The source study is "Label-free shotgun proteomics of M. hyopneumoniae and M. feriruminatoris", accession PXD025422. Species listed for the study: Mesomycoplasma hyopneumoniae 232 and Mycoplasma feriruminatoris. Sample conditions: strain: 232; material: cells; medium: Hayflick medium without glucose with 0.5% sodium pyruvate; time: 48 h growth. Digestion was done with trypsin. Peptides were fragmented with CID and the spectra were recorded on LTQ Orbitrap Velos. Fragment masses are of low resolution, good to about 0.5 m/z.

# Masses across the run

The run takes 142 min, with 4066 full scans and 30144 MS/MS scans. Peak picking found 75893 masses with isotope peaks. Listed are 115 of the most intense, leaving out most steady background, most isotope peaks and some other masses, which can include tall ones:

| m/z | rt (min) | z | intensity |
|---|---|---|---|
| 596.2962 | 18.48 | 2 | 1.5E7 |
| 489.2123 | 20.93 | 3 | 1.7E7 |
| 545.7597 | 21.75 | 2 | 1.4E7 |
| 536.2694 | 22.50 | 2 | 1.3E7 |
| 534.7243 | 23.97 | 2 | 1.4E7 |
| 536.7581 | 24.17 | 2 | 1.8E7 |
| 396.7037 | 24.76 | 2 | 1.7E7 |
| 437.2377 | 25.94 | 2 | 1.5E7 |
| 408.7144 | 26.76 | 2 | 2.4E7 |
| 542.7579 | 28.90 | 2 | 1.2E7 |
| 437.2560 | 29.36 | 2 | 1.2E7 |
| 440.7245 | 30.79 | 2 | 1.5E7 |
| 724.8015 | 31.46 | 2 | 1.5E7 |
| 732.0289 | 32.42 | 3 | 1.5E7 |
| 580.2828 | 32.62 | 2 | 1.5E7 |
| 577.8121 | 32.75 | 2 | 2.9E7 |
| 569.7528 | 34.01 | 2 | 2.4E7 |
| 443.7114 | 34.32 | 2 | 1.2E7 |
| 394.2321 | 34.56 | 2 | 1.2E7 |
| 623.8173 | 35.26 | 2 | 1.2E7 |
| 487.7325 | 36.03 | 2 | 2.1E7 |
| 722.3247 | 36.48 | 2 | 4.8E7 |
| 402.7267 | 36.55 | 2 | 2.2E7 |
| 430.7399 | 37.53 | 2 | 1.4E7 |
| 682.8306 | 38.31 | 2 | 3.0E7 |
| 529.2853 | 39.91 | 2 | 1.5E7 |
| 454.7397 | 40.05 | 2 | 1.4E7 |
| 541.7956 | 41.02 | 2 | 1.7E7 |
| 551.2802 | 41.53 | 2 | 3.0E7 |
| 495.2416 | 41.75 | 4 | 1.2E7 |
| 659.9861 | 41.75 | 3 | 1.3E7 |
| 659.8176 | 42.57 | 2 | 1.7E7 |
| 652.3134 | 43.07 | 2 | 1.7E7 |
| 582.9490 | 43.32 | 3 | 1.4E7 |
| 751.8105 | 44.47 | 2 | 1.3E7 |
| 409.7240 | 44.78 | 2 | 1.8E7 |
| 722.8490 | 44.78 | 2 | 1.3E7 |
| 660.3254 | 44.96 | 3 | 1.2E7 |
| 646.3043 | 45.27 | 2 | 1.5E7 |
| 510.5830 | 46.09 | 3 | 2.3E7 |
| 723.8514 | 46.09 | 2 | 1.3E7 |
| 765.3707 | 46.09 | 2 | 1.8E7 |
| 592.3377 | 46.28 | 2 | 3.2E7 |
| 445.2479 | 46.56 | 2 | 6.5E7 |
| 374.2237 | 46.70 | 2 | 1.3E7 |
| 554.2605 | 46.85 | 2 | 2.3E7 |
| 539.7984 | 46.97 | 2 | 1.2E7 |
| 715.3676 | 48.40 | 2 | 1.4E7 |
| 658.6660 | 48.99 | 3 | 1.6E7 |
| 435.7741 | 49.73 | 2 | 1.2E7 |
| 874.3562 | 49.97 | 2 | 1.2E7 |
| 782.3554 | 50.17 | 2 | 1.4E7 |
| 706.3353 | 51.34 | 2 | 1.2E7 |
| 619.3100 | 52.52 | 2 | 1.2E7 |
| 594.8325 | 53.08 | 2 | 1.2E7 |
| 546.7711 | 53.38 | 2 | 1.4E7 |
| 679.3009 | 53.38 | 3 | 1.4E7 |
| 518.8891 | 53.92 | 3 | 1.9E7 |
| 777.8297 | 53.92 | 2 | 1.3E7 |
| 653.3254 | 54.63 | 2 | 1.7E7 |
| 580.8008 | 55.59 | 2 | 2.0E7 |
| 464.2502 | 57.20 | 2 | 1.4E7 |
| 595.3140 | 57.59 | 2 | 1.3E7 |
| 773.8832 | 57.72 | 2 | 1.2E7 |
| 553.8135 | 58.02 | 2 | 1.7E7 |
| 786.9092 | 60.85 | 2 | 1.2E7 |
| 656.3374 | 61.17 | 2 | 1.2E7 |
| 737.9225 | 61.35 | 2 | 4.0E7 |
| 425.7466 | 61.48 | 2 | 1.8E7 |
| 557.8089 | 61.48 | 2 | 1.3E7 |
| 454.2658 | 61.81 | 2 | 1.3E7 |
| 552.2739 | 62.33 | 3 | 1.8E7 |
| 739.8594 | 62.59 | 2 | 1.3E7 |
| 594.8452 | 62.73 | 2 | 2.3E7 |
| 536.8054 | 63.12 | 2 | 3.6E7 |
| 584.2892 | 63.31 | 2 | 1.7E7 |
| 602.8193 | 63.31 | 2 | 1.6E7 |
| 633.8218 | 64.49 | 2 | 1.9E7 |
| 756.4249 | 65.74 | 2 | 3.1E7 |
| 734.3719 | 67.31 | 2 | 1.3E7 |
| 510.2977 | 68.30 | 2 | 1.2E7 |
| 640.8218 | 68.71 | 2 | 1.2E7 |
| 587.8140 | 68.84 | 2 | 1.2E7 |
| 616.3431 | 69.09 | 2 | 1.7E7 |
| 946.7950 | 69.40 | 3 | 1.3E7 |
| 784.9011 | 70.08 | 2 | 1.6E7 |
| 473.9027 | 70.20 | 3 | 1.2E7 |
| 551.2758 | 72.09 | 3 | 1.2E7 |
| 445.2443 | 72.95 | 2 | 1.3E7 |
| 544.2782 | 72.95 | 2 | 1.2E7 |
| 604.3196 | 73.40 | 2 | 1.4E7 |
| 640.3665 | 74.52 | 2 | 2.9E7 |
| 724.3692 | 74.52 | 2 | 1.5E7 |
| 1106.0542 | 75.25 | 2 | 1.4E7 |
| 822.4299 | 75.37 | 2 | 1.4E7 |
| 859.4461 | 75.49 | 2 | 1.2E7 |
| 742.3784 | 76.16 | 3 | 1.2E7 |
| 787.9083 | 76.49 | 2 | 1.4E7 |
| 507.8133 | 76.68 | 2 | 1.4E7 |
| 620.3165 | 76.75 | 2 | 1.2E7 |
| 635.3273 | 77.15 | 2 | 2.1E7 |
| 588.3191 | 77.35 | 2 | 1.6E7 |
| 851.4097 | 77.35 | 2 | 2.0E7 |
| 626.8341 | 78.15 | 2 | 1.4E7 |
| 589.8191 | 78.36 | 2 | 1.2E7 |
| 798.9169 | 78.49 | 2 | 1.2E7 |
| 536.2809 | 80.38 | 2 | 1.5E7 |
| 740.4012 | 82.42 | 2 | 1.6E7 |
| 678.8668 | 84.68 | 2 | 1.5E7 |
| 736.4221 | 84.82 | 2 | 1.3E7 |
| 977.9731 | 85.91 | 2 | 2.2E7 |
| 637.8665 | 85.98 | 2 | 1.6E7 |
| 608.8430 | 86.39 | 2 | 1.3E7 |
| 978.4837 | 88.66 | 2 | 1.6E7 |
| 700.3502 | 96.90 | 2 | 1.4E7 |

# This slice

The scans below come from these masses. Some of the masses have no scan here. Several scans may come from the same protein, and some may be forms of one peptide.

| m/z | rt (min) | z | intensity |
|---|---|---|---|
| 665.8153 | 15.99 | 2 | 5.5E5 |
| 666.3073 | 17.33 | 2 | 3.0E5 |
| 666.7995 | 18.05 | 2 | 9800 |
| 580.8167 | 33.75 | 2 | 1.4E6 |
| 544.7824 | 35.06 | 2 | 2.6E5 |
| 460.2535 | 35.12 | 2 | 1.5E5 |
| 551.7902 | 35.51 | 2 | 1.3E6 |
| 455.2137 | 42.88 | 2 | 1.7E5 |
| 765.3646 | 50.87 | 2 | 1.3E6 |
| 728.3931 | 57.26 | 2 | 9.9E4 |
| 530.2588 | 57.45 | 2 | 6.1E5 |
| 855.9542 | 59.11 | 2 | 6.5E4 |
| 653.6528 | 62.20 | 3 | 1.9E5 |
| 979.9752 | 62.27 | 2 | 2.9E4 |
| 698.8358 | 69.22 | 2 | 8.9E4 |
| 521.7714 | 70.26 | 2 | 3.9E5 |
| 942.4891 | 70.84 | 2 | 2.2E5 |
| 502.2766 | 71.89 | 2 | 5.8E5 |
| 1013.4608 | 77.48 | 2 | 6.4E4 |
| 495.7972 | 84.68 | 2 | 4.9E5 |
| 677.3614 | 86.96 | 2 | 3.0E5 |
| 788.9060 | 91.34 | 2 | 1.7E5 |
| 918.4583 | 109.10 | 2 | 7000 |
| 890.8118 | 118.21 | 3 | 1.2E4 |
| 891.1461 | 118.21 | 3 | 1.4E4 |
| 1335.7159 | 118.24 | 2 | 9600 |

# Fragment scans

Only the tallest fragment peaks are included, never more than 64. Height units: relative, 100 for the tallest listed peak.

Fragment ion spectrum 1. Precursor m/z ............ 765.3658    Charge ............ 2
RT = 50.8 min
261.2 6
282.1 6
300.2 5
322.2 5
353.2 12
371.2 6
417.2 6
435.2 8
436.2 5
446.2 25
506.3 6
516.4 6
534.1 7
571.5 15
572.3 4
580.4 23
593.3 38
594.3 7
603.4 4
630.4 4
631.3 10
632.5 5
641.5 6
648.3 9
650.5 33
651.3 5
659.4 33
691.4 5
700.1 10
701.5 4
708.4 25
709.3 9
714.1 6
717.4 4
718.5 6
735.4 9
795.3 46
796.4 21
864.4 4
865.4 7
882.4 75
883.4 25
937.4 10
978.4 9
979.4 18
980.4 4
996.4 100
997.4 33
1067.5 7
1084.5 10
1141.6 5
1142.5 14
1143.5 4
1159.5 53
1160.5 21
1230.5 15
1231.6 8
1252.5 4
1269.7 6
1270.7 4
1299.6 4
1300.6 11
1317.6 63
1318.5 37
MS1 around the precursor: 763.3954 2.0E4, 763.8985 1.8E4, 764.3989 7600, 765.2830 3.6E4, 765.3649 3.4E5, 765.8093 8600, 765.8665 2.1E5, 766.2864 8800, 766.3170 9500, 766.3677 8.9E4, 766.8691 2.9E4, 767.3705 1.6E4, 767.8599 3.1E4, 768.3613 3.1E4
Sequences that fit:
1. LVSAYNSSDFGQNK, probability 99%
Source protein: Lipoprotein B (mhp390, Q600R4, Mesomycoplasma hyopneumoniae)
Marked peaks: 261.2 y2, 282.1 b3-H2O, 300.2 b3, 353.2 b4-H2O, 446.2 y4, 506.3 a5, 516.4 b5-H2O, 534.1 b5, 580.4 y10++, 593.3 y5, 594.3 y5 isotope, 630.4 b6-H2O, 631.3 b6-NH3, 648.3 b6, 650.5 y12-H2O++, 659.4 y12++, 708.4 y6, 709.3 y6 isotope, 717.4 b7-H2O, 735.4 b7, 795.3 y7, 796.4 y7 isotope, 864.4 y8-H2O, 865.4 y8-NH3, 882.4 y8, 883.4 y8 isotope, 937.4 b9, 978.4 y9-H2O, 979.4 y9-NH3, 980.4 y9-NH3 isotope, 996.4 y9, 997.4 y9 isotope, 1067.5 b10-NH3, 1084.5 b10, 1142.5 y10-NH3, 1143.5 y10-NH3 isotope, 1159.5 y10, 1160.5 y10 isotope, 1230.5 y11, 1231.6 y11 isotope, 1252.5 b12-NH3, 1269.7 b12, 1270.7 b12 isotope, 1299.6 y12-H2O, 1300.6 y12-NH3, 1317.6 y12, 1318.5 y12 isotope

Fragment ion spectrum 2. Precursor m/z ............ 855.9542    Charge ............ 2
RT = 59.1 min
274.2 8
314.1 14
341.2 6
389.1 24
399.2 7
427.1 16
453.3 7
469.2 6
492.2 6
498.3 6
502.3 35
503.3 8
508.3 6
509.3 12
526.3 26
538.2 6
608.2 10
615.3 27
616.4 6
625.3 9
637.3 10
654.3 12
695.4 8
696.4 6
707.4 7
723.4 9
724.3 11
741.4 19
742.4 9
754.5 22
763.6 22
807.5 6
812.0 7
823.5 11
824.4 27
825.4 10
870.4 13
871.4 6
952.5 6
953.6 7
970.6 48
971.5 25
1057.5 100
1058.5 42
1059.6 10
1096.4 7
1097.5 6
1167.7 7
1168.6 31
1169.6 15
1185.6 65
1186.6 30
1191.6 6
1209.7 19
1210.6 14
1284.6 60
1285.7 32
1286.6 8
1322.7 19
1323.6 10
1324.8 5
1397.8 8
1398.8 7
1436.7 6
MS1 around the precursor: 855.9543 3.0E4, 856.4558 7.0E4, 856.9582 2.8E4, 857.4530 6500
Sequences that fit:
1. GQQIVQSEPEILNQK, probability 99%
Source protein: Excinuclease ABC subunit C (uvrC, Q601Y1, Mesomycoplasma hyopneumoniae)
Marked peaks: 314.1 b3, 389.1 y3, 399.2 a4, 427.1 b4, 498.3 a5, 502.3 y4, 503.3 y4 isotope, 508.3 b5-H2O, 509.3 b5-NH3, 526.3 b5, 615.3 y5, 616.4 y5 isotope, 637.3 b6-NH3, 654.3 b6, 723.4 b7-H2O, 724.3 b7-NH3, 741.4 b7, 742.4 b7 isotope, 754.5 y13-H2O++, 763.6 y13++, 823.5 y7-H2O, 824.4 y7-NH3, 825.4 y7-NH3 isotope, 870.4 b8, 871.4 b8 isotope, 952.5 y8-H2O, 953.6 y8-NH3, 970.6 y8, 971.5 y8 isotope, 1057.5 y9, 1058.5 y9 isotope, 1096.4 b10, 1097.5 b10 isotope, 1167.7 y10-H2O, 1168.6 y10-NH3, 1169.6 y10-NH3 isotope, 1185.6 y10, 1186.6 y10 isotope, 1191.6 b11-H2O, 1209.7 b11, 1210.6 b11 isotope, 1284.6 y11, 1285.7 y11 isotope, 1322.7 b12, 1323.6 b12 isotope, 1397.8 y12, 1398.8 y12 isotope, 1436.7 b13

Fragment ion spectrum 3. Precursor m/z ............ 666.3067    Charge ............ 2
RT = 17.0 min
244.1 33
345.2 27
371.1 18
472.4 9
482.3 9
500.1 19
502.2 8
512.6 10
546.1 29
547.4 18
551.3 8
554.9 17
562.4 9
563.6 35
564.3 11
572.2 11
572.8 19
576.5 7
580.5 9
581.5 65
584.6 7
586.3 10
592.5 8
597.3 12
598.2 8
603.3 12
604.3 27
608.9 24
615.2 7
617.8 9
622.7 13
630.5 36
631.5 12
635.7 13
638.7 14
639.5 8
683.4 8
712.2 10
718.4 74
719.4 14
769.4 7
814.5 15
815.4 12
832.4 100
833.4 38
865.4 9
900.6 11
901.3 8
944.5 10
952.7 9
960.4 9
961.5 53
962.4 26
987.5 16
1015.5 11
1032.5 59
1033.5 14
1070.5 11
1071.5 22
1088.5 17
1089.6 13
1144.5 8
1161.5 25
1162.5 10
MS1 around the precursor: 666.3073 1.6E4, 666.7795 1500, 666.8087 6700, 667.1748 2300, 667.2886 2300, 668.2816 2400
Sequences that fit:
1. AVEAENN[+0.9840]GNSTPK, probability 75%
2. AVEAEN[+0.9840]NGNSTPK, probability 20%
Source protein: Lipoprotein B (mhp390, Q600R4, Mesomycoplasma hyopneumoniae)
Marked peaks (top candidate): 244.1 y2, 345.2 y3, 371.1 b4, 472.4 a5 or y9-H2O++, 482.3 b5-H2O, 500.1 b5, 546.1 y5, 581.5 y11++, 586.3 y6-NH3 or a6, 597.3 b6-NH3, 603.3 y6, 718.4 y7, 719.4 y7 isotope, 769.4 b8-NH3, 832.4 y8, 833.4 y8 isotope, 961.5 y9, 962.4 y9 isotope, 987.5 b10, 1032.5 y10, 1033.5 y10 isotope, 1070.5 b11-H2O, 1071.5 b11-NH3, 1088.5 b11, 1089.6 b11 isotope, 1144.5 y11-NH3, 1161.5 y11, 1162.5 y11 isotope

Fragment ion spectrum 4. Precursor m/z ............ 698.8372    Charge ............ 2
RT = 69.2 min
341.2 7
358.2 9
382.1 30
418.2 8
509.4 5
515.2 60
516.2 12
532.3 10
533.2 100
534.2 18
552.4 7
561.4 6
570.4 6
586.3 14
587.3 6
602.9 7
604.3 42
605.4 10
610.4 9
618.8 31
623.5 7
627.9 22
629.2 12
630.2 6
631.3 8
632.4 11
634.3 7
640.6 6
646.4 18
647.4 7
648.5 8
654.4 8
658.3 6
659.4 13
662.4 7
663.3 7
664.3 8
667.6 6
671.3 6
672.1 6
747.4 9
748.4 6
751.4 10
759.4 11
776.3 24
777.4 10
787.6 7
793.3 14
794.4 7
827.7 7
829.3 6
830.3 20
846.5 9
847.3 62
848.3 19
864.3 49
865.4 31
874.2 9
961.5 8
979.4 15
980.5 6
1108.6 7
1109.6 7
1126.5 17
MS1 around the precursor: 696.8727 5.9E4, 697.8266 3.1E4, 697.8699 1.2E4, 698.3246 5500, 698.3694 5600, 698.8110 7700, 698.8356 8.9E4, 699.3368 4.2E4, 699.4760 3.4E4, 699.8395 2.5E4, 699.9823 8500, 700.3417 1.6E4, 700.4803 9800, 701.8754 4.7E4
Sequences that fit: unassigned

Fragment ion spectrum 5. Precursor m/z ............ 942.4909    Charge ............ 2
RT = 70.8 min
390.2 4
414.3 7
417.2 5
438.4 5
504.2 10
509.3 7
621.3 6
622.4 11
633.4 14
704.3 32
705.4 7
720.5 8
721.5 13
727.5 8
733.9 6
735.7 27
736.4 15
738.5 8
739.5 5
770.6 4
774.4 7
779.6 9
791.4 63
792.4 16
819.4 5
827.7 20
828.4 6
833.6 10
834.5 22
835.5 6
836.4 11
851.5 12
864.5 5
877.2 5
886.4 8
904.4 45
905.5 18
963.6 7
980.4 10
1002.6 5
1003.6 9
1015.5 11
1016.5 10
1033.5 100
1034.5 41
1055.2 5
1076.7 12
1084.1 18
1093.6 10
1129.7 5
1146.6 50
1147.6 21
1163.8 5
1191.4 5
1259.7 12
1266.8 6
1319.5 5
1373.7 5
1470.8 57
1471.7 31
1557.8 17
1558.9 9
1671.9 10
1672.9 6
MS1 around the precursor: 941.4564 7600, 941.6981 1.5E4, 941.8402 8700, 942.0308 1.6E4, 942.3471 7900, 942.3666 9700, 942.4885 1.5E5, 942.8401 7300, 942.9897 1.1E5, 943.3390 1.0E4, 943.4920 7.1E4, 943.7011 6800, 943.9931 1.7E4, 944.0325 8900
Sequences that fit:
1. IVNSPNLIELSAENNEK, probability 99%
Source protein: Lipoprotein (mhp695, Q5ZZL3, Mesomycoplasma hyopneumoniae)
Marked peaks: 390.2 y3, 414.3 b4, 504.2 y4, 633.4 y5, 704.3 y6, 705.4 y6 isotope, 720.5 b7-H2O, 721.5 b7-NH3, 738.5 b7, 739.5 b7 isotope, 770.6 y14-H2O++, 774.4 y7-NH3, 779.6 y14++, 791.4 y7, 792.4 y7 isotope, 833.6 b8-H2O, 834.5 b8-NH3, 835.5 b8-NH3 isotope, 836.4 y15++, 851.5 b8, 886.4 y8-H2O, 904.4 y8, 905.5 y8 isotope, 963.6 b9-NH3, 980.4 b9, 1015.5 y9-H2O, 1033.5 y9, 1034.5 y9 isotope, 1076.7 b10-NH3, 1093.6 b10, 1129.7 y10-NH3, 1146.6 y10, 1147.6 y10 isotope, 1259.7 y11, 1373.7 y12, 1470.8 y13, 1471.7 y13 isotope, 1557.8 y14, 1558.9 y14 isotope, 1671.9 y15, 1672.9 y15 isotope

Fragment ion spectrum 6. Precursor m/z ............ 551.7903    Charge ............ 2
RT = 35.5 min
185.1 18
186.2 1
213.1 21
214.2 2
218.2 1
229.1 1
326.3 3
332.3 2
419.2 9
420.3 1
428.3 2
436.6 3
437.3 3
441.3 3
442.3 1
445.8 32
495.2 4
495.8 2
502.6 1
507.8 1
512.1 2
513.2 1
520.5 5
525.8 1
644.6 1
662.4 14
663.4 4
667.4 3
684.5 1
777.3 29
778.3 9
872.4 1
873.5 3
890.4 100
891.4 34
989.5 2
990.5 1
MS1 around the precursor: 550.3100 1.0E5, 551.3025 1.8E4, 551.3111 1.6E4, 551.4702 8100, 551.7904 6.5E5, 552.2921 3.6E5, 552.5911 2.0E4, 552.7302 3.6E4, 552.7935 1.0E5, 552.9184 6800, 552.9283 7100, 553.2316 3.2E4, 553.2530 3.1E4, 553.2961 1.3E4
Sequences that fit:
1. LVLDNESNAK, probability 99%
Source protein: Lipoprotein B (mhp390, Q600R4, Mesomycoplasma hyopneumoniae)
Marked peaks: 185.1 a2, 213.1 b2, 218.2 y2, 326.3 b3, 419.2 y4, 420.3 y4 isotope, 441.3 b4, 445.8 y8++, 495.2 y9++, 662.4 y6, 663.4 y6 isotope, 667.4 b6-NH3, 777.3 y7, 778.3 y7 isotope, 873.5 y8-NH3, 890.4 y8, 891.4 y8 isotope

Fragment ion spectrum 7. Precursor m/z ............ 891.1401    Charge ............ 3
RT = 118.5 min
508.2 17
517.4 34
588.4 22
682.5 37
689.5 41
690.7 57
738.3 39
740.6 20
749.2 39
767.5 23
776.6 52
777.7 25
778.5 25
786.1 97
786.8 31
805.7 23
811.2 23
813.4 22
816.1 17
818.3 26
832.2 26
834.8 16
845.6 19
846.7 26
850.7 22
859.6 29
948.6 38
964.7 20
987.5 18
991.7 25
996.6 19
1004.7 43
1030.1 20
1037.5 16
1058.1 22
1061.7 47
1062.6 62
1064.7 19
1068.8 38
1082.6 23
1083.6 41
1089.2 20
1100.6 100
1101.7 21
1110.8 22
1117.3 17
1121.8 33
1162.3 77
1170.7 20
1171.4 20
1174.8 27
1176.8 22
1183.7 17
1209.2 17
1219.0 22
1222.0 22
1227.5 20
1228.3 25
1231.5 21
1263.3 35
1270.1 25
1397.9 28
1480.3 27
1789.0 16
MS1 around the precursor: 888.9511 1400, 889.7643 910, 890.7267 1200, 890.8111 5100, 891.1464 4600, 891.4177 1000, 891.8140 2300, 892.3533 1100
Sequences that fit:
1. N[+0.9840]LLDSNSDQIPSLVLGDLSTASVLAK, probability 30%
2. NLLDSNSDQ[+0.9840]IPSLVLGDLSTASVLAK, probability 20%
3. NLLDSN[+0.9840]SDQIPSLVLGDLSTASVLAK, probability 10%
Source protein: Lipoprotein B (mhp390, Q600R4, Mesomycoplasma hyopneumoniae), if the peptide is right
Marked peaks (top candidate): 517.4 y5, 689.5 y7, 740.6 b14-H2O++, 749.2 b14++, 776.6 y8, 777.7 y8 isotope, 786.1 y16++, 834.8 b16++, 948.6 b18++, 1004.7 y10, 1061.7 y11, 1064.7 y21++, 1083.6 b10-H2O, 1121.8 b22++, 1162.3 b23-H2O++, 1170.7 a11, 1171.4 b23++, 1174.8 y12, 1263.3 b25++

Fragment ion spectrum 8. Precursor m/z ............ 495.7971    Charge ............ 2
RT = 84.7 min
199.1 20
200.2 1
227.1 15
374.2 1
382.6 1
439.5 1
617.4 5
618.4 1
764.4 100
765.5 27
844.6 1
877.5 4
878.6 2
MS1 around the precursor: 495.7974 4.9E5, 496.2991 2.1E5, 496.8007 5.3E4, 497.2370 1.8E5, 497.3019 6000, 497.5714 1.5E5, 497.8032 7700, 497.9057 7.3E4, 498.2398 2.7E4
Sequences that fit:
1. IIFDLIEK, probability 99%
Source protein: Lipoprotein B (mhp390, Q600R4, Mesomycoplasma hyopneumoniae)
Marked peaks: 199.1 a2, 227.1 b2, 617.4 y5, 618.4 y5 isotope, 764.4 y6, 765.5 y6 isotope, 844.6 b7, 877.5 y7, 878.6 y7 isotope

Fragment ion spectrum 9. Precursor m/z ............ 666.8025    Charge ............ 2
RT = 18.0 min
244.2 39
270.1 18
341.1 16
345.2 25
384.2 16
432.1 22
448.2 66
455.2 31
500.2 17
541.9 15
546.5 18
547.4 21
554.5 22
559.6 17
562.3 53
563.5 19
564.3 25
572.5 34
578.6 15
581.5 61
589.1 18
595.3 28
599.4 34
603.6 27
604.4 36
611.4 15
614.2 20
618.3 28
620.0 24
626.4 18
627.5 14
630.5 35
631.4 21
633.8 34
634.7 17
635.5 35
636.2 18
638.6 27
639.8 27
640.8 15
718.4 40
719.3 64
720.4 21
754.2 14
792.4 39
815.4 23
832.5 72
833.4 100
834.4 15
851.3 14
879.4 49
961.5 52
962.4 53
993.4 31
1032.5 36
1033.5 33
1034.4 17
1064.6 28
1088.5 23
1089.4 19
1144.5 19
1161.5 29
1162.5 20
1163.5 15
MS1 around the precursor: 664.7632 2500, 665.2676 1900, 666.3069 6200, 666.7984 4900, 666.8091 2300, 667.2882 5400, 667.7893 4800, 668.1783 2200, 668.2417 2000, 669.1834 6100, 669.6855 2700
Sequences that fit:
1. AVEAENN[+0.9840]GN[+0.9840]STPK, probability 85%
Source protein: Lipoprotein B (mhp390, Q600R4, Mesomycoplasma hyopneumoniae)
Marked peaks: 244.2 y2, 345.2 y3, 500.2 b5, 547.4 y5, 604.4 y6, 614.2 b6, 719.3 y7, 720.4 y7 isotope, 833.4 y8, 834.4 y8 isotope, 962.4 y9, 1033.5 y10, 1034.4 y10 isotope, 1144.5 y11-H2O, 1162.5 y11, 1163.5 y11 isotope

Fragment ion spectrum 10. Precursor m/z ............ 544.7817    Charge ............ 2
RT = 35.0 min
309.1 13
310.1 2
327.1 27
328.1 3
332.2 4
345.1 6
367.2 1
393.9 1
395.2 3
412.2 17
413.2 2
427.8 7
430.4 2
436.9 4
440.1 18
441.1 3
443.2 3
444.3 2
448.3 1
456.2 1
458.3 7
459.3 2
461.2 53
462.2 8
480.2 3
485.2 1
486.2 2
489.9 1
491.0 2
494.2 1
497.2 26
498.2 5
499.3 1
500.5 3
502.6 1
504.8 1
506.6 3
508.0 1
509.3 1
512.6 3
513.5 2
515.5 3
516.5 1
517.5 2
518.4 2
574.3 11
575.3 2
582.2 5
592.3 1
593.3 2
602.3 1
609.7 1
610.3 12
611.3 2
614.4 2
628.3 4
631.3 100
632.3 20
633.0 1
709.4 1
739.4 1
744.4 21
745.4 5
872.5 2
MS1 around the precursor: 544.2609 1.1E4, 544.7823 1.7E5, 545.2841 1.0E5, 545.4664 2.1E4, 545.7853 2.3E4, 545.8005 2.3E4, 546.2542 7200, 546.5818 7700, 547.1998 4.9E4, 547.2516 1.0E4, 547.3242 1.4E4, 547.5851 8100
Sequences that fit:
1. ESQIGIENAK, probability 99%
Source protein: Lipoprotein (mhp695, Q5ZZL3, Mesomycoplasma hyopneumoniae)
Marked peaks: 327.1 b3-H2O, 332.2 y3, 345.1 b3, 436.9 y8++, 440.1 b4-H2O, 443.2 y4-H2O, 458.3 b4, 459.3 b4 isotope, 461.2 y4, 462.2 y4 isotope, 480.2 y9++, 497.2 b5-H2O, 574.3 y5, 575.3 y5 isotope, 610.3 b6-H2O, 628.3 b6, 631.3 y6, 632.3 y6 isotope, 744.4 y7, 745.4 y7 isotope

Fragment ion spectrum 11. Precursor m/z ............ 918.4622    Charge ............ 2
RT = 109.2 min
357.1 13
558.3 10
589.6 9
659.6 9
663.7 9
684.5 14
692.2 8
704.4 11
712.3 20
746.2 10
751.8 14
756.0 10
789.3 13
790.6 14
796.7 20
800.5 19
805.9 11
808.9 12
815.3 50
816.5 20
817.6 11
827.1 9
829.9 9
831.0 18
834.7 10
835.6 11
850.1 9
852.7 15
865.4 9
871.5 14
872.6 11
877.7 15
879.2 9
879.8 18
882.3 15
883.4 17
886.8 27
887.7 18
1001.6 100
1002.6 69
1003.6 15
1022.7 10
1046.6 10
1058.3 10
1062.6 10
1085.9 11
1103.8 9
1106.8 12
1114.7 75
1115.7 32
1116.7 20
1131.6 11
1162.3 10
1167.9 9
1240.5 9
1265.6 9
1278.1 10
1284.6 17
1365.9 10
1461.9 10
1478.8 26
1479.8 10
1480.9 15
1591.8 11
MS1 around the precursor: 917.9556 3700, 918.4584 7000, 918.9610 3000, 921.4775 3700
Sequences that fit:
1. NELNSYISVMNFIYK with an M+1 precursor, probability 99%
Source protein: Lipoprotein (mhp695, Q5ZZL3, Mesomycoplasma hyopneumoniae)
Marked peaks: 357.1 b3, 558.3 b5, 684.5 y5, 704.4 b6-NH3, 796.7 y13++, 815.3 y6, 1001.6 y8, 1002.6 y8 isotope, 1114.7 y9, 1115.7 y9 isotope, 1265.6 b11, 1461.9 y12-NH3, 1478.8 y12, 1479.8 y12 isotope, 1591.8 y13

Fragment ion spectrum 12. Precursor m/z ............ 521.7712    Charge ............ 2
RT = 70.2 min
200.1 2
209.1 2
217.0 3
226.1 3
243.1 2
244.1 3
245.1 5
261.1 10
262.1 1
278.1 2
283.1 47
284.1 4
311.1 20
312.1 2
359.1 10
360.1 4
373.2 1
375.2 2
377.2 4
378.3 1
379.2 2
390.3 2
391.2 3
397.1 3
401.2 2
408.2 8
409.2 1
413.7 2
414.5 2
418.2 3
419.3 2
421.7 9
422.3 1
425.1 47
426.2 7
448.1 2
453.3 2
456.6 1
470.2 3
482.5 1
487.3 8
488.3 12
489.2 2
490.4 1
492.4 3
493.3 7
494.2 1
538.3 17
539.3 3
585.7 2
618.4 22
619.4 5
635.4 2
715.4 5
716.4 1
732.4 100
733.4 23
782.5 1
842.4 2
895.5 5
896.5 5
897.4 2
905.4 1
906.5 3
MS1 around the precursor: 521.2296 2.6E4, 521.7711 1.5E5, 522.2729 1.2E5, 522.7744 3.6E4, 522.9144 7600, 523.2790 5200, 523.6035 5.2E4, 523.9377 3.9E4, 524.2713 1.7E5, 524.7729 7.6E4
Sequences that fit:
1. FYNIPFNK, probability 99%
Source protein: Lipoprotein B (mhp390, Q600R4, Mesomycoplasma hyopneumoniae)
Marked peaks: 261.1 y2, 283.1 a2, 311.1 b2, 391.2 y3-NH3, 397.1 a3, 425.1 b3, 426.2 b3 isotope, 487.3 y4-H2O, 488.3 y4-NH3, 489.2 y4-NH3 isotope, 538.3 b4, 539.3 b4 isotope, 618.4 y5, 619.4 y5 isotope, 635.4 b5, 715.4 y6-NH3, 716.4 y6-NH3 isotope, 732.4 y6, 733.4 y6 isotope, 895.5 y7

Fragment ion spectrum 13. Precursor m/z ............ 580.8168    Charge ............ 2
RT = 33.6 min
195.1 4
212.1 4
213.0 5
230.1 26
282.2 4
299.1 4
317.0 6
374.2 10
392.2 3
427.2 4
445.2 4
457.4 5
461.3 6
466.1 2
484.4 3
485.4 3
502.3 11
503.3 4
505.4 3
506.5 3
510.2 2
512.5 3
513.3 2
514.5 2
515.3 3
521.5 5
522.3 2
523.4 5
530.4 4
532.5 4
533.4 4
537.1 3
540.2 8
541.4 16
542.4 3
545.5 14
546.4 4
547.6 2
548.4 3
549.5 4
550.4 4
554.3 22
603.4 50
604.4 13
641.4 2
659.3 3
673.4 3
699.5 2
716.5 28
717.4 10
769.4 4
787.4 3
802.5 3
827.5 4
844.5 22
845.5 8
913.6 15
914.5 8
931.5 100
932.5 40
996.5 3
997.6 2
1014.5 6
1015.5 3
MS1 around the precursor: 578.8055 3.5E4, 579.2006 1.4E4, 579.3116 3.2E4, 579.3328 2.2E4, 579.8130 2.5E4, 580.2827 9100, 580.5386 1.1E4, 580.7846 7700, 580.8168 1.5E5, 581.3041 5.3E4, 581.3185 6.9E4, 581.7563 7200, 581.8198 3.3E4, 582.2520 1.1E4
Sequences that fit:
1. TQSQLTQNIK, probability 99%
Source protein: Lipoprotein B (mhp390, Q600R4, Mesomycoplasma hyopneumoniae)
Marked peaks: 212.1 b2-H2O, 213.0 b2-NH3, 230.1 b2, 299.1 b3-H2O, 374.2 y3, 427.2 b4-H2O, 445.2 b4, 484.4 y4-H2O, 485.4 y4-NH3, 502.3 y4, 503.3 y4 isotope, 541.4 b5-NH3, 542.4 b5-NH3 isotope, 603.4 y5, 604.4 y5 isotope, 659.3 b6, 716.5 y6, 717.4 y6 isotope, 769.4 b7-H2O, 787.4 b7, 827.5 y7-NH3, 844.5 y7, 845.5 y7 isotope, 931.5 y8, 932.5 y8 isotope, 996.5 b9-H2O, 1014.5 b9, 1015.5 b9 isotope

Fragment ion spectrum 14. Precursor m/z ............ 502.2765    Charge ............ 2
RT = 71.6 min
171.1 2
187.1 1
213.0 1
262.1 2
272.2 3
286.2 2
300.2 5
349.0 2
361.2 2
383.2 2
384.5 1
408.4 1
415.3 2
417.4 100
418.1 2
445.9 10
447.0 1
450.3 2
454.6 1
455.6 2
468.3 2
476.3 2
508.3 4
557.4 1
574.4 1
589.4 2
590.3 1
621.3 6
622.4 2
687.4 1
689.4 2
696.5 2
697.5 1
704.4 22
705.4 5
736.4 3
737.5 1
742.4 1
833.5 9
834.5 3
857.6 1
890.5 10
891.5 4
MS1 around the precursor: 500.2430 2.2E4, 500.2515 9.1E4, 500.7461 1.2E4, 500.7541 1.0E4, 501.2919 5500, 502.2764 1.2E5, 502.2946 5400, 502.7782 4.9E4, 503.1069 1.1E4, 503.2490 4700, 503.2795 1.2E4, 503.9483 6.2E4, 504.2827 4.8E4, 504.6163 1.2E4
Sequences that fit:
1. LGPDLFVDK, probability 99%
Source protein: Lipoprotein B (mhp390, Q600R4, Mesomycoplasma hyopneumoniae)
Marked peaks: 383.2 b4, 417.4 y7++, 445.9 y8++, 508.3 y4, 621.3 y5, 622.4 y5 isotope, 736.4 y6, 737.5 y6 isotope, 833.5 y7, 834.5 y7 isotope, 890.5 y8, 891.5 y8 isotope

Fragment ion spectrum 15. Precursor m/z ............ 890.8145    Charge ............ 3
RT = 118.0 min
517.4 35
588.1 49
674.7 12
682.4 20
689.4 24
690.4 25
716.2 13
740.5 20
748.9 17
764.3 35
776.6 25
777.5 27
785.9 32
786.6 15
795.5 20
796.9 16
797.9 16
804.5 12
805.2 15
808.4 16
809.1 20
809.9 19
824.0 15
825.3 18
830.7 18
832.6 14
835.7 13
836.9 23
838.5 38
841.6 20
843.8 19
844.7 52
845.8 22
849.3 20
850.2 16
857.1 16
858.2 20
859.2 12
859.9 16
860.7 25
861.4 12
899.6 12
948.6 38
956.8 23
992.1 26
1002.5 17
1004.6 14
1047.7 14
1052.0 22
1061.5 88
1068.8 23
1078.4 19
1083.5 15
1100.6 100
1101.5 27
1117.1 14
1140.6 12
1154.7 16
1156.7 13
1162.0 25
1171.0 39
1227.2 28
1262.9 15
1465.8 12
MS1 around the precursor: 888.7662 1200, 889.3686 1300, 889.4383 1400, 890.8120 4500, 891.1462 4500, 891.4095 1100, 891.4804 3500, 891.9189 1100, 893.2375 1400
Sequences that fit:
1. NLLDSNSDQIPSLVLGDLSTASVLAK, probability 90%
Source protein: Lipoprotein B (mhp390, Q600R4, Mesomycoplasma hyopneumoniae)
Marked peaks: 517.4 y5, 588.1 y12++ or y6, 689.4 y7, 748.9 b14++, 776.6 y8, 785.9 y16++, 1004.6 y10, 1061.5 y11, 1068.8 b21-H2O++, 1083.5 b10-NH3, 1100.6 b10, 1101.5 b10 isotope, 1156.7 y12-H2O or y23-H2O++, 1171.0 b23++, 1227.2 b24++, 1262.9 b25++

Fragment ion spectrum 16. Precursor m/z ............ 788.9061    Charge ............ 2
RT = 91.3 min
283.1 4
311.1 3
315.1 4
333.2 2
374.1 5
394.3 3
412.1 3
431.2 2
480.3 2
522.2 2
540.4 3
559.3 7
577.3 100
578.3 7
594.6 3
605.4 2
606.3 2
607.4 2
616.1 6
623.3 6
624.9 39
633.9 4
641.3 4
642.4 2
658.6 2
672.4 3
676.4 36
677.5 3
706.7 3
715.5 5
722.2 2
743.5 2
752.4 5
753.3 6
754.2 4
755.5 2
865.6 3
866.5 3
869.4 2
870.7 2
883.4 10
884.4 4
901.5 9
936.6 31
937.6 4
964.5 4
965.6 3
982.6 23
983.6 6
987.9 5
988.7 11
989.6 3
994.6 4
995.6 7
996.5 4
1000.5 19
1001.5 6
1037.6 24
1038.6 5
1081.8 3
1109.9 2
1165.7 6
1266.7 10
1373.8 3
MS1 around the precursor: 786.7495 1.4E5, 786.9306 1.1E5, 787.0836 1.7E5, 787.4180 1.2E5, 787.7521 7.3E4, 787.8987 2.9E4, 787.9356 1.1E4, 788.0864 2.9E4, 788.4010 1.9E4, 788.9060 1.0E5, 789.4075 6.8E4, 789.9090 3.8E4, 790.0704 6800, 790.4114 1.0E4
Sequences that fit:
1. FYTQTFIVPFEGK, probability 99%
Source protein: Lipoprotein (mhp695, Q5ZZL3, Mesomycoplasma hyopneumoniae)
Marked peaks: 311.1 b2, 333.2 y3, 394.3 b3-H2O, 412.1 b3, 480.3 y4, 522.2 b4-H2O, 540.4 b4, 559.3 y5-H2O, 577.3 y5, 578.3 y5 isotope, 623.3 b5-H2O, 624.9 y11-H2O++, 633.9 y11++, 641.3 b5, 642.4 b5 isotope, 676.4 y6, 677.5 y6 isotope, 715.5 y12++, 883.4 b7-H2O, 901.5 b7, 936.6 y8, 937.6 y8 isotope, 982.6 b8-H2O, 1000.5 b8, 1001.5 b8 isotope, 1037.6 y9, 1038.6 y9 isotope, 1165.7 y10, 1266.7 y11, 1373.8 b11

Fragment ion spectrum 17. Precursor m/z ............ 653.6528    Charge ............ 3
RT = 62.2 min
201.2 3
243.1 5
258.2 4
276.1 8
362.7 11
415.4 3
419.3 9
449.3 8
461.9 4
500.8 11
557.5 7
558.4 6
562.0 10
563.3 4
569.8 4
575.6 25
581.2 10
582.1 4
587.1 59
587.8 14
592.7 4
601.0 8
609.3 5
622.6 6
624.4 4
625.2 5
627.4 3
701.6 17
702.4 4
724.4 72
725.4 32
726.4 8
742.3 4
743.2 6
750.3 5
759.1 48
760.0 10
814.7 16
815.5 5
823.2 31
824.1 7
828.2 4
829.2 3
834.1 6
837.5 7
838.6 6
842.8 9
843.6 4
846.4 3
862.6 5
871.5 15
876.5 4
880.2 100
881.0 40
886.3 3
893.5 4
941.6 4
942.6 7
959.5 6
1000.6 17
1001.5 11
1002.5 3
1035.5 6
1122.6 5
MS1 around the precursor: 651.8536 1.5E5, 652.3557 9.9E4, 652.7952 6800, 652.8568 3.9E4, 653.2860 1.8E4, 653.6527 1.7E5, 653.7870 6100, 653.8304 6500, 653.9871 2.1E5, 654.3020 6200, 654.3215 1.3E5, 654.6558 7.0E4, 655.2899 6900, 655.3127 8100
Sequences that fit:
1. SLNQDSNSIYIPHVDEK, probability 99%
Source protein: Lipoprotein (mhp695, Q5ZZL3, Mesomycoplasma hyopneumoniae)
Marked peaks: 201.2 b2, 258.2 y2-H2O, 276.1 y2, 362.7 y6++, 419.3 y7++, 500.8 y8++, 557.5 y9++, 562.0 b10++, 587.1 y15+++, 601.0 y10++, 701.6 y12++, 724.4 y6, 725.4 y6 isotope, 742.3 b7-NH3, 759.1 y13++ or b7, 823.2 y14++, 837.5 y7, 842.8 b15++, 846.4 b8, 880.2 y15++, 959.5 b9, 1000.6 y8, 1001.5 y8 isotope, 1122.6 b10

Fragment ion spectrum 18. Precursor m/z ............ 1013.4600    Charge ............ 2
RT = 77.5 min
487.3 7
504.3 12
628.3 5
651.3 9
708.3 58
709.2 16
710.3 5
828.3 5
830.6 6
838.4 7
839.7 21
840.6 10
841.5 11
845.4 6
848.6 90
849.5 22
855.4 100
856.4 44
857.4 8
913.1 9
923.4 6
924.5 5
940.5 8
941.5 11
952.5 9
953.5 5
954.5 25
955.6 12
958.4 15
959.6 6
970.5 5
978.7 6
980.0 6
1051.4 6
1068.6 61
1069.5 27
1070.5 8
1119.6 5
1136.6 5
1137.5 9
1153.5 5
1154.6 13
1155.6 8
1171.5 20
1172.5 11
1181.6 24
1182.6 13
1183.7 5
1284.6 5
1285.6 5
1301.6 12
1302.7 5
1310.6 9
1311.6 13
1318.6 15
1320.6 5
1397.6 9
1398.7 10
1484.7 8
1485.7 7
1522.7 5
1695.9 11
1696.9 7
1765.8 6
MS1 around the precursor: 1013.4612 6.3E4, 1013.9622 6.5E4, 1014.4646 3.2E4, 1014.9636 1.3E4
Sequences that fit:
1. SNEPNSSEINVFGFQDNK, probability 99%
Source protein: Lipoprotein (mhp695, Q5ZZL3, Mesomycoplasma hyopneumoniae)
Marked peaks: 487.3 y4-NH3, 504.3 y4, 651.3 y5, 708.3 y6, 709.2 y6 isotope, 828.3 b8-NH3, 838.4 y7-NH3, 845.4 b8, 848.6 y15++, 855.4 y7, 856.4 y7 isotope, 913.1 y16++, 941.5 b9-NH3, 954.5 y8, 955.6 y8 isotope, 958.4 b9, 959.6 b9 isotope, 1051.4 y9-NH3, 1068.6 y9, 1069.5 y9 isotope, 1153.5 b11-H2O, 1154.6 b11-NH3, 1155.6 b11-NH3 isotope, 1171.5 b11, 1172.5 b11 isotope, 1181.6 y10, 1182.6 y10 isotope, 1301.6 b12-NH3, 1302.7 b12-NH3 isotope, 1310.6 y11, 1318.6 b12, 1397.6 y12, 1398.7 y12 isotope, 1484.7 y13, 1485.7 y13 isotope, 1522.7 b14, 1695.9 y15, 1696.9 y15 isotope, 1765.8 b16

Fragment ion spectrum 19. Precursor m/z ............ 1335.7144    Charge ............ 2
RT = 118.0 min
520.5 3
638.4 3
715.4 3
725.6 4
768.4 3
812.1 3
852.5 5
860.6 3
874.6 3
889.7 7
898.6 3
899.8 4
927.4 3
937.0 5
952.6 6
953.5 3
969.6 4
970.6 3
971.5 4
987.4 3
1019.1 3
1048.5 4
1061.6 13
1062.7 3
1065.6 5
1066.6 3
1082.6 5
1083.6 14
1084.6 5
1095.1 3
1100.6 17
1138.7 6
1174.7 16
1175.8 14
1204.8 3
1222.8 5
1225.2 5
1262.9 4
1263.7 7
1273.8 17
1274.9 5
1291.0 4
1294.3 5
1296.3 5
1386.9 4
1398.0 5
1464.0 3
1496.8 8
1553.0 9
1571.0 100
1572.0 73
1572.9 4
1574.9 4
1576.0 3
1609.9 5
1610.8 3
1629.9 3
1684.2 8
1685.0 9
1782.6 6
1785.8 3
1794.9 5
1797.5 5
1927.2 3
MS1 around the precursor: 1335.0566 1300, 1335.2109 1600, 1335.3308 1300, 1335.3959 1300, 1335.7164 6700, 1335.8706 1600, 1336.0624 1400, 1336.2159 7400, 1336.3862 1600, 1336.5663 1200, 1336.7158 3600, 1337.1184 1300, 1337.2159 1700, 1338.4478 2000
Sequences that fit:
1. NLLDSNSDQIPSLVLGDLSTASVLAK, probability 90%
Source protein: Lipoprotein B (mhp390, Q600R4, Mesomycoplasma hyopneumoniae)
Marked peaks: 889.7 y9, 969.6 b9-H2O, 987.4 b9, 1061.6 y11, 1062.7 y11 isotope, 1082.6 b10-H2O, 1083.6 b10-NH3, 1084.6 b10-NH3 isotope, 1100.6 b10, 1174.7 y12, 1175.8 y12 isotope, 1273.8 y13, 1274.9 y13 isotope, 1386.9 y14, 1496.8 b14, 1553.0 y16-H2O, 1571.0 y16, 1572.0 y16 isotope, 1609.9 b15, 1610.8 b15 isotope, 1927.2 y19

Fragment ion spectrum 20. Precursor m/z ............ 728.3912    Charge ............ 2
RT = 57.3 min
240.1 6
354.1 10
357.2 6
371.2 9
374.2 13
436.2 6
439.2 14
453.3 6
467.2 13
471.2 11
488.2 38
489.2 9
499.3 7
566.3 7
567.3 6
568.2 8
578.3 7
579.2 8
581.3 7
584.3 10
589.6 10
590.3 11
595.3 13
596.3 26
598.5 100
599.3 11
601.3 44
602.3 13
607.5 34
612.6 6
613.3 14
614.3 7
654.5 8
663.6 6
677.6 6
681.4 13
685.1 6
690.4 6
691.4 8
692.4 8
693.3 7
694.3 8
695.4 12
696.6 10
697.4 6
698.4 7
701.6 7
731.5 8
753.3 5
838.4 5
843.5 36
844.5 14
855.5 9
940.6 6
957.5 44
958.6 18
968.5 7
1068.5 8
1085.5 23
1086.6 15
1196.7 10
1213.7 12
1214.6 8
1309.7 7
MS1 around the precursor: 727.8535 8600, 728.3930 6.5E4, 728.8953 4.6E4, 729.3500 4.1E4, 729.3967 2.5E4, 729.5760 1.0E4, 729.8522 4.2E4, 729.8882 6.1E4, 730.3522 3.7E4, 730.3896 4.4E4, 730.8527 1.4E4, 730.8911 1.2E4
Sequences that fit:
1. IEQQNIELNNLK, probability 99%
Source protein: Excinuclease ABC subunit C (uvrC, Q601Y1, Mesomycoplasma hyopneumoniae)
Marked peaks: 354.1 b3-NH3, 357.2 y3-NH3, 371.2 b3, 374.2 y3, 471.2 a4 or y4-NH3, 488.2 y4, 489.2 y4 isotope, 499.3 b4, 584.3 y5-NH3, 595.3 b5-H2O, 596.3 b5-NH3, 598.5 y10-H2O++, 601.3 y5, 602.3 y5 isotope, 607.5 y10++, 613.3 b5, 614.3 b5 isotope, 698.4 a6, 838.4 b7-NH3, 843.5 y7, 844.5 y7 isotope, 855.5 b7, 957.5 y8, 958.6 y8 isotope, 968.5 b8, 1068.5 y9-NH3, 1085.5 y9, 1086.6 y9 isotope, 1196.7 b10, 1213.7 y10, 1214.6 y10 isotope, 1309.7 b11

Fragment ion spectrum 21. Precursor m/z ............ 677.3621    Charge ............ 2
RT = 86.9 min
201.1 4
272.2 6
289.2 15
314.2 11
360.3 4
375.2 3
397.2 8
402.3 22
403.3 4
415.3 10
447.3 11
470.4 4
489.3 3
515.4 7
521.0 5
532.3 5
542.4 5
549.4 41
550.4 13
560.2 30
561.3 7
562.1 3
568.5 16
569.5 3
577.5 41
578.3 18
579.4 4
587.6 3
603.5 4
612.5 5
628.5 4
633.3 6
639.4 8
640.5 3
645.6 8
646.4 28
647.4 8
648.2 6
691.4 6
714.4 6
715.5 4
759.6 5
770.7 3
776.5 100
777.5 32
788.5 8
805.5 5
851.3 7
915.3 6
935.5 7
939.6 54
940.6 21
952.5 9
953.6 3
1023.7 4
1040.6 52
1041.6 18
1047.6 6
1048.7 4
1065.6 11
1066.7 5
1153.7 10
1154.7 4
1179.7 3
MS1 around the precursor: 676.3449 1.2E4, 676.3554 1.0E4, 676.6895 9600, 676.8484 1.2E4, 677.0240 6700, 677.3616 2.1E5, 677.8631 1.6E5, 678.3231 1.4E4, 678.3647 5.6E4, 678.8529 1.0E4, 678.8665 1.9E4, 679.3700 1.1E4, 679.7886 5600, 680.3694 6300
Sequences that fit:
1. AEITYLNFINR, probability 99%
Source protein: Lipoprotein (mhp695, Q5ZZL3, Mesomycoplasma hyopneumoniae)
Marked peaks: 201.1 b2, 272.2 y2-NH3, 289.2 y2, 314.2 b3, 397.2 b4-H2O, 402.3 y3, 403.3 y3 isotope, 415.3 b4, 470.4 y7++, 521.0 y8++, 532.3 y4-NH3, 549.4 y4, 550.4 y4 isotope, 560.2 b5-H2O, 561.3 b5-H2O isotope, 568.5 y9-H2O++, 577.5 y9++, 578.3 b5, 579.4 b5 isotope, 646.4 y5-NH3, 647.4 y5-NH3 isotope, 691.4 b6, 776.5 y6, 777.5 y6 isotope, 788.5 b7-NH3, 805.5 b7, 935.5 b8-NH3, 939.6 y7, 940.6 y7 isotope, 952.5 b8, 953.6 b8 isotope, 1023.7 y8-NH3, 1040.6 y8, 1041.6 y8 isotope, 1047.6 b9-H2O, 1065.6 b9, 1066.7 b9 isotope, 1153.7 y9, 1154.7 y9 isotope, 1179.7 b10

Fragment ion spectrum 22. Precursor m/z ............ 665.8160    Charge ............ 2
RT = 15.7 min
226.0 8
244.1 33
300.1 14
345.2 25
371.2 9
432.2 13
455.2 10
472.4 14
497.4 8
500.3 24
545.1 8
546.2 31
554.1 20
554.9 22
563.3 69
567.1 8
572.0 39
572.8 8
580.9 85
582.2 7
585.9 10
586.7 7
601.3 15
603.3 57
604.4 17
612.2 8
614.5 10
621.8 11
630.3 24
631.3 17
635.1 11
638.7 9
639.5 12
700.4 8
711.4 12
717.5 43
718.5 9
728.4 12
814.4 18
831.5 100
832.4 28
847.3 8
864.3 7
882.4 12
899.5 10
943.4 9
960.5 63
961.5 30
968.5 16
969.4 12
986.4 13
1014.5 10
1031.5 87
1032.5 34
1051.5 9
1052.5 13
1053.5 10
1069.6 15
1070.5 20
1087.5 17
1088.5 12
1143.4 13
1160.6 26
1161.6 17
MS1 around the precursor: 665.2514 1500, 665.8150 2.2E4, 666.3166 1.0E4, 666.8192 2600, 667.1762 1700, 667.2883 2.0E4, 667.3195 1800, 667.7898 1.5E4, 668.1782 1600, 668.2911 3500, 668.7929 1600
Compared with scan 9, this peptide measures about 1.97 Da lighter. Recurring here: scan 9's b5, y2 and y3.
Sequences that fit:
1. AVEAENNGNSTPK, probability 99%
Source protein: Lipoprotein B (mhp390, Q600R4, Mesomycoplasma hyopneumoniae)
Marked peaks: 244.1 y2, 300.1 b3, 345.2 y3, 371.2 b4, 432.2 y4, 500.3 b5, 546.2 y5, 580.9 y11++, 603.3 y6, 604.4 y6 isotope, 630.3 y12++, 700.4 y7-NH3 or a7, 711.4 b7-NH3, 717.5 y7, 718.5 y7 isotope, 728.4 b7, 814.4 y8-NH3, 831.5 y8, 832.4 y8 isotope, 882.4 b9-NH3, 899.5 b9, 943.4 y9-NH3, 960.5 y9, 961.5 y9 isotope, 968.5 b10-H2O, 986.4 b10, 1014.5 y10-NH3, 1031.5 y10, 1032.5 y10 isotope, 1069.6 b11-H2O, 1070.5 b11-NH3, 1087.5 b11, 1088.5 b11 isotope, 1160.6 y11, 1161.6 y11 isotope

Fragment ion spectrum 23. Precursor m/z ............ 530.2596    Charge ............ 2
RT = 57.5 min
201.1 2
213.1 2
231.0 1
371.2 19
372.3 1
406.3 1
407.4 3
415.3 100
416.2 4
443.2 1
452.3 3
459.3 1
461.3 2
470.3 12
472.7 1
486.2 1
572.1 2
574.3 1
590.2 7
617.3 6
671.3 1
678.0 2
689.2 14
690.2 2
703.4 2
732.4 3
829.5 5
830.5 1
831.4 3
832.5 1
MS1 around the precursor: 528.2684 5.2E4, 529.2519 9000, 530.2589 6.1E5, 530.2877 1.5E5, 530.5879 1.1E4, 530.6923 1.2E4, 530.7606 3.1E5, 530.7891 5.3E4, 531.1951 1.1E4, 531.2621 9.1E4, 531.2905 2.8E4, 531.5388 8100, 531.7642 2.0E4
Sequences that fit:
1. DDPDFVPVR, probability 99%
Source protein: Lipoprotein B (mhp390, Q600R4, Mesomycoplasma hyopneumoniae)
Marked peaks: 371.2 y3, 372.3 y3 isotope, 415.3 y7++, 452.3 y4-H2O, 470.3 y4, 590.2 b5, 617.3 y5, 689.2 b6, 690.2 b6 isotope, 732.4 y6, 829.5 y7, 830.5 y7 isotope

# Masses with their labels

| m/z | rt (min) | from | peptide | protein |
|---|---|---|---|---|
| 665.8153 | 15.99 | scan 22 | AVEAENNGNSTPK | mhp390 |
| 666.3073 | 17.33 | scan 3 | AVEAENN[+0.9840]GNSTPK (site uncertain) | mhp390 |
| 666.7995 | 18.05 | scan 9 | AVEAENN[+0.9840]GN[+0.9840]STPK | mhp390 |
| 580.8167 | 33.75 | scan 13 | TQSQLTQNIK | mhp390 |
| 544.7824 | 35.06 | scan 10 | ESQIGIENAK | mhp695 |
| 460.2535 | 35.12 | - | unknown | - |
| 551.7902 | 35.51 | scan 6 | LVLDNESNAK | mhp390 |
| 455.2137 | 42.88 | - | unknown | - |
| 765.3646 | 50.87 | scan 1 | LVSAYNSSDFGQNK | mhp390 |
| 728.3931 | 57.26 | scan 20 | IEQQNIELNNLK | uvrC |
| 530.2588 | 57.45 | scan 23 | DDPDFVPVR | mhp390 |
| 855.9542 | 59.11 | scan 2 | GQQIVQSEPEILNQK | uvrC |
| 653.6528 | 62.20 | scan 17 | SLNQDSNSIYIPHVDEK | mhp695 |
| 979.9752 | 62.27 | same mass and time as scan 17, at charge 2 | SLNQDSNSIYIPHVDEK | mhp695 |
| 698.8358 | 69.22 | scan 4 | unknown | - |
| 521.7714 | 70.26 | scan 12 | FYNIPFNK | mhp390 |
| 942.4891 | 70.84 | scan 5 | IVNSPNLIELSAENNEK | mhp695 |
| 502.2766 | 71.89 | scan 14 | LGPDLFVDK | mhp390 |
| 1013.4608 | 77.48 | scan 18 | SNEPNSSEINVFGFQDNK | mhp695 |
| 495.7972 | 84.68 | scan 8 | IIFDLIEK | mhp390 |
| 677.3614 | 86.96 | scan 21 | AEITYLNFINR | mhp695 |
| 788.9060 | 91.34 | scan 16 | FYTQTFIVPFEGK | mhp695 |
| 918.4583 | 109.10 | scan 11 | NELNSYISVMNFIYK with an M+1 precursor | mhp695 |
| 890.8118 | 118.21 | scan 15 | NLLDSNSDQIPSLVLGDLSTASVLAK | mhp390 |
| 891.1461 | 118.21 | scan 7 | N[+0.9840]LLDSNSDQIPSLVLGDLSTASVLAK (only a guess) | mhp390, if the peptide is right |
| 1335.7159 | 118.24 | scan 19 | NLLDSNSDQIPSLVLGDLSTASVLAK | mhp390 |

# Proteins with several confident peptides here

- Scans 1, 3, 6, 8, 9, 12, 13, 14, 15, 19, 22 and 23: 9 peptides of Lipoprotein B (mhp390, Q600R4, Mesomycoplasma hyopneumoniae). These scans cover residues 67-121, 133-163, 178-185 and 200-212 of its 604 residues. Scan 7 may belong here too.
- Scans 2 and 20: 2 peptides of Excinuclease ABC subunit C (uvrC, Q601Y1, Mesomycoplasma hyopneumoniae). These scans cover residues 157-171 and 219-230 of its 516 residues.
- Scans 5, 10, 11, 16, 17, 18 and 21: 7 peptides of Lipoprotein (mhp695, Q5ZZL3, Mesomycoplasma hyopneumoniae). These scans cover residues 42-51, 56-72, 110-120, 133-149, 230-247, 285-299 and 331-343 of its 359 residues.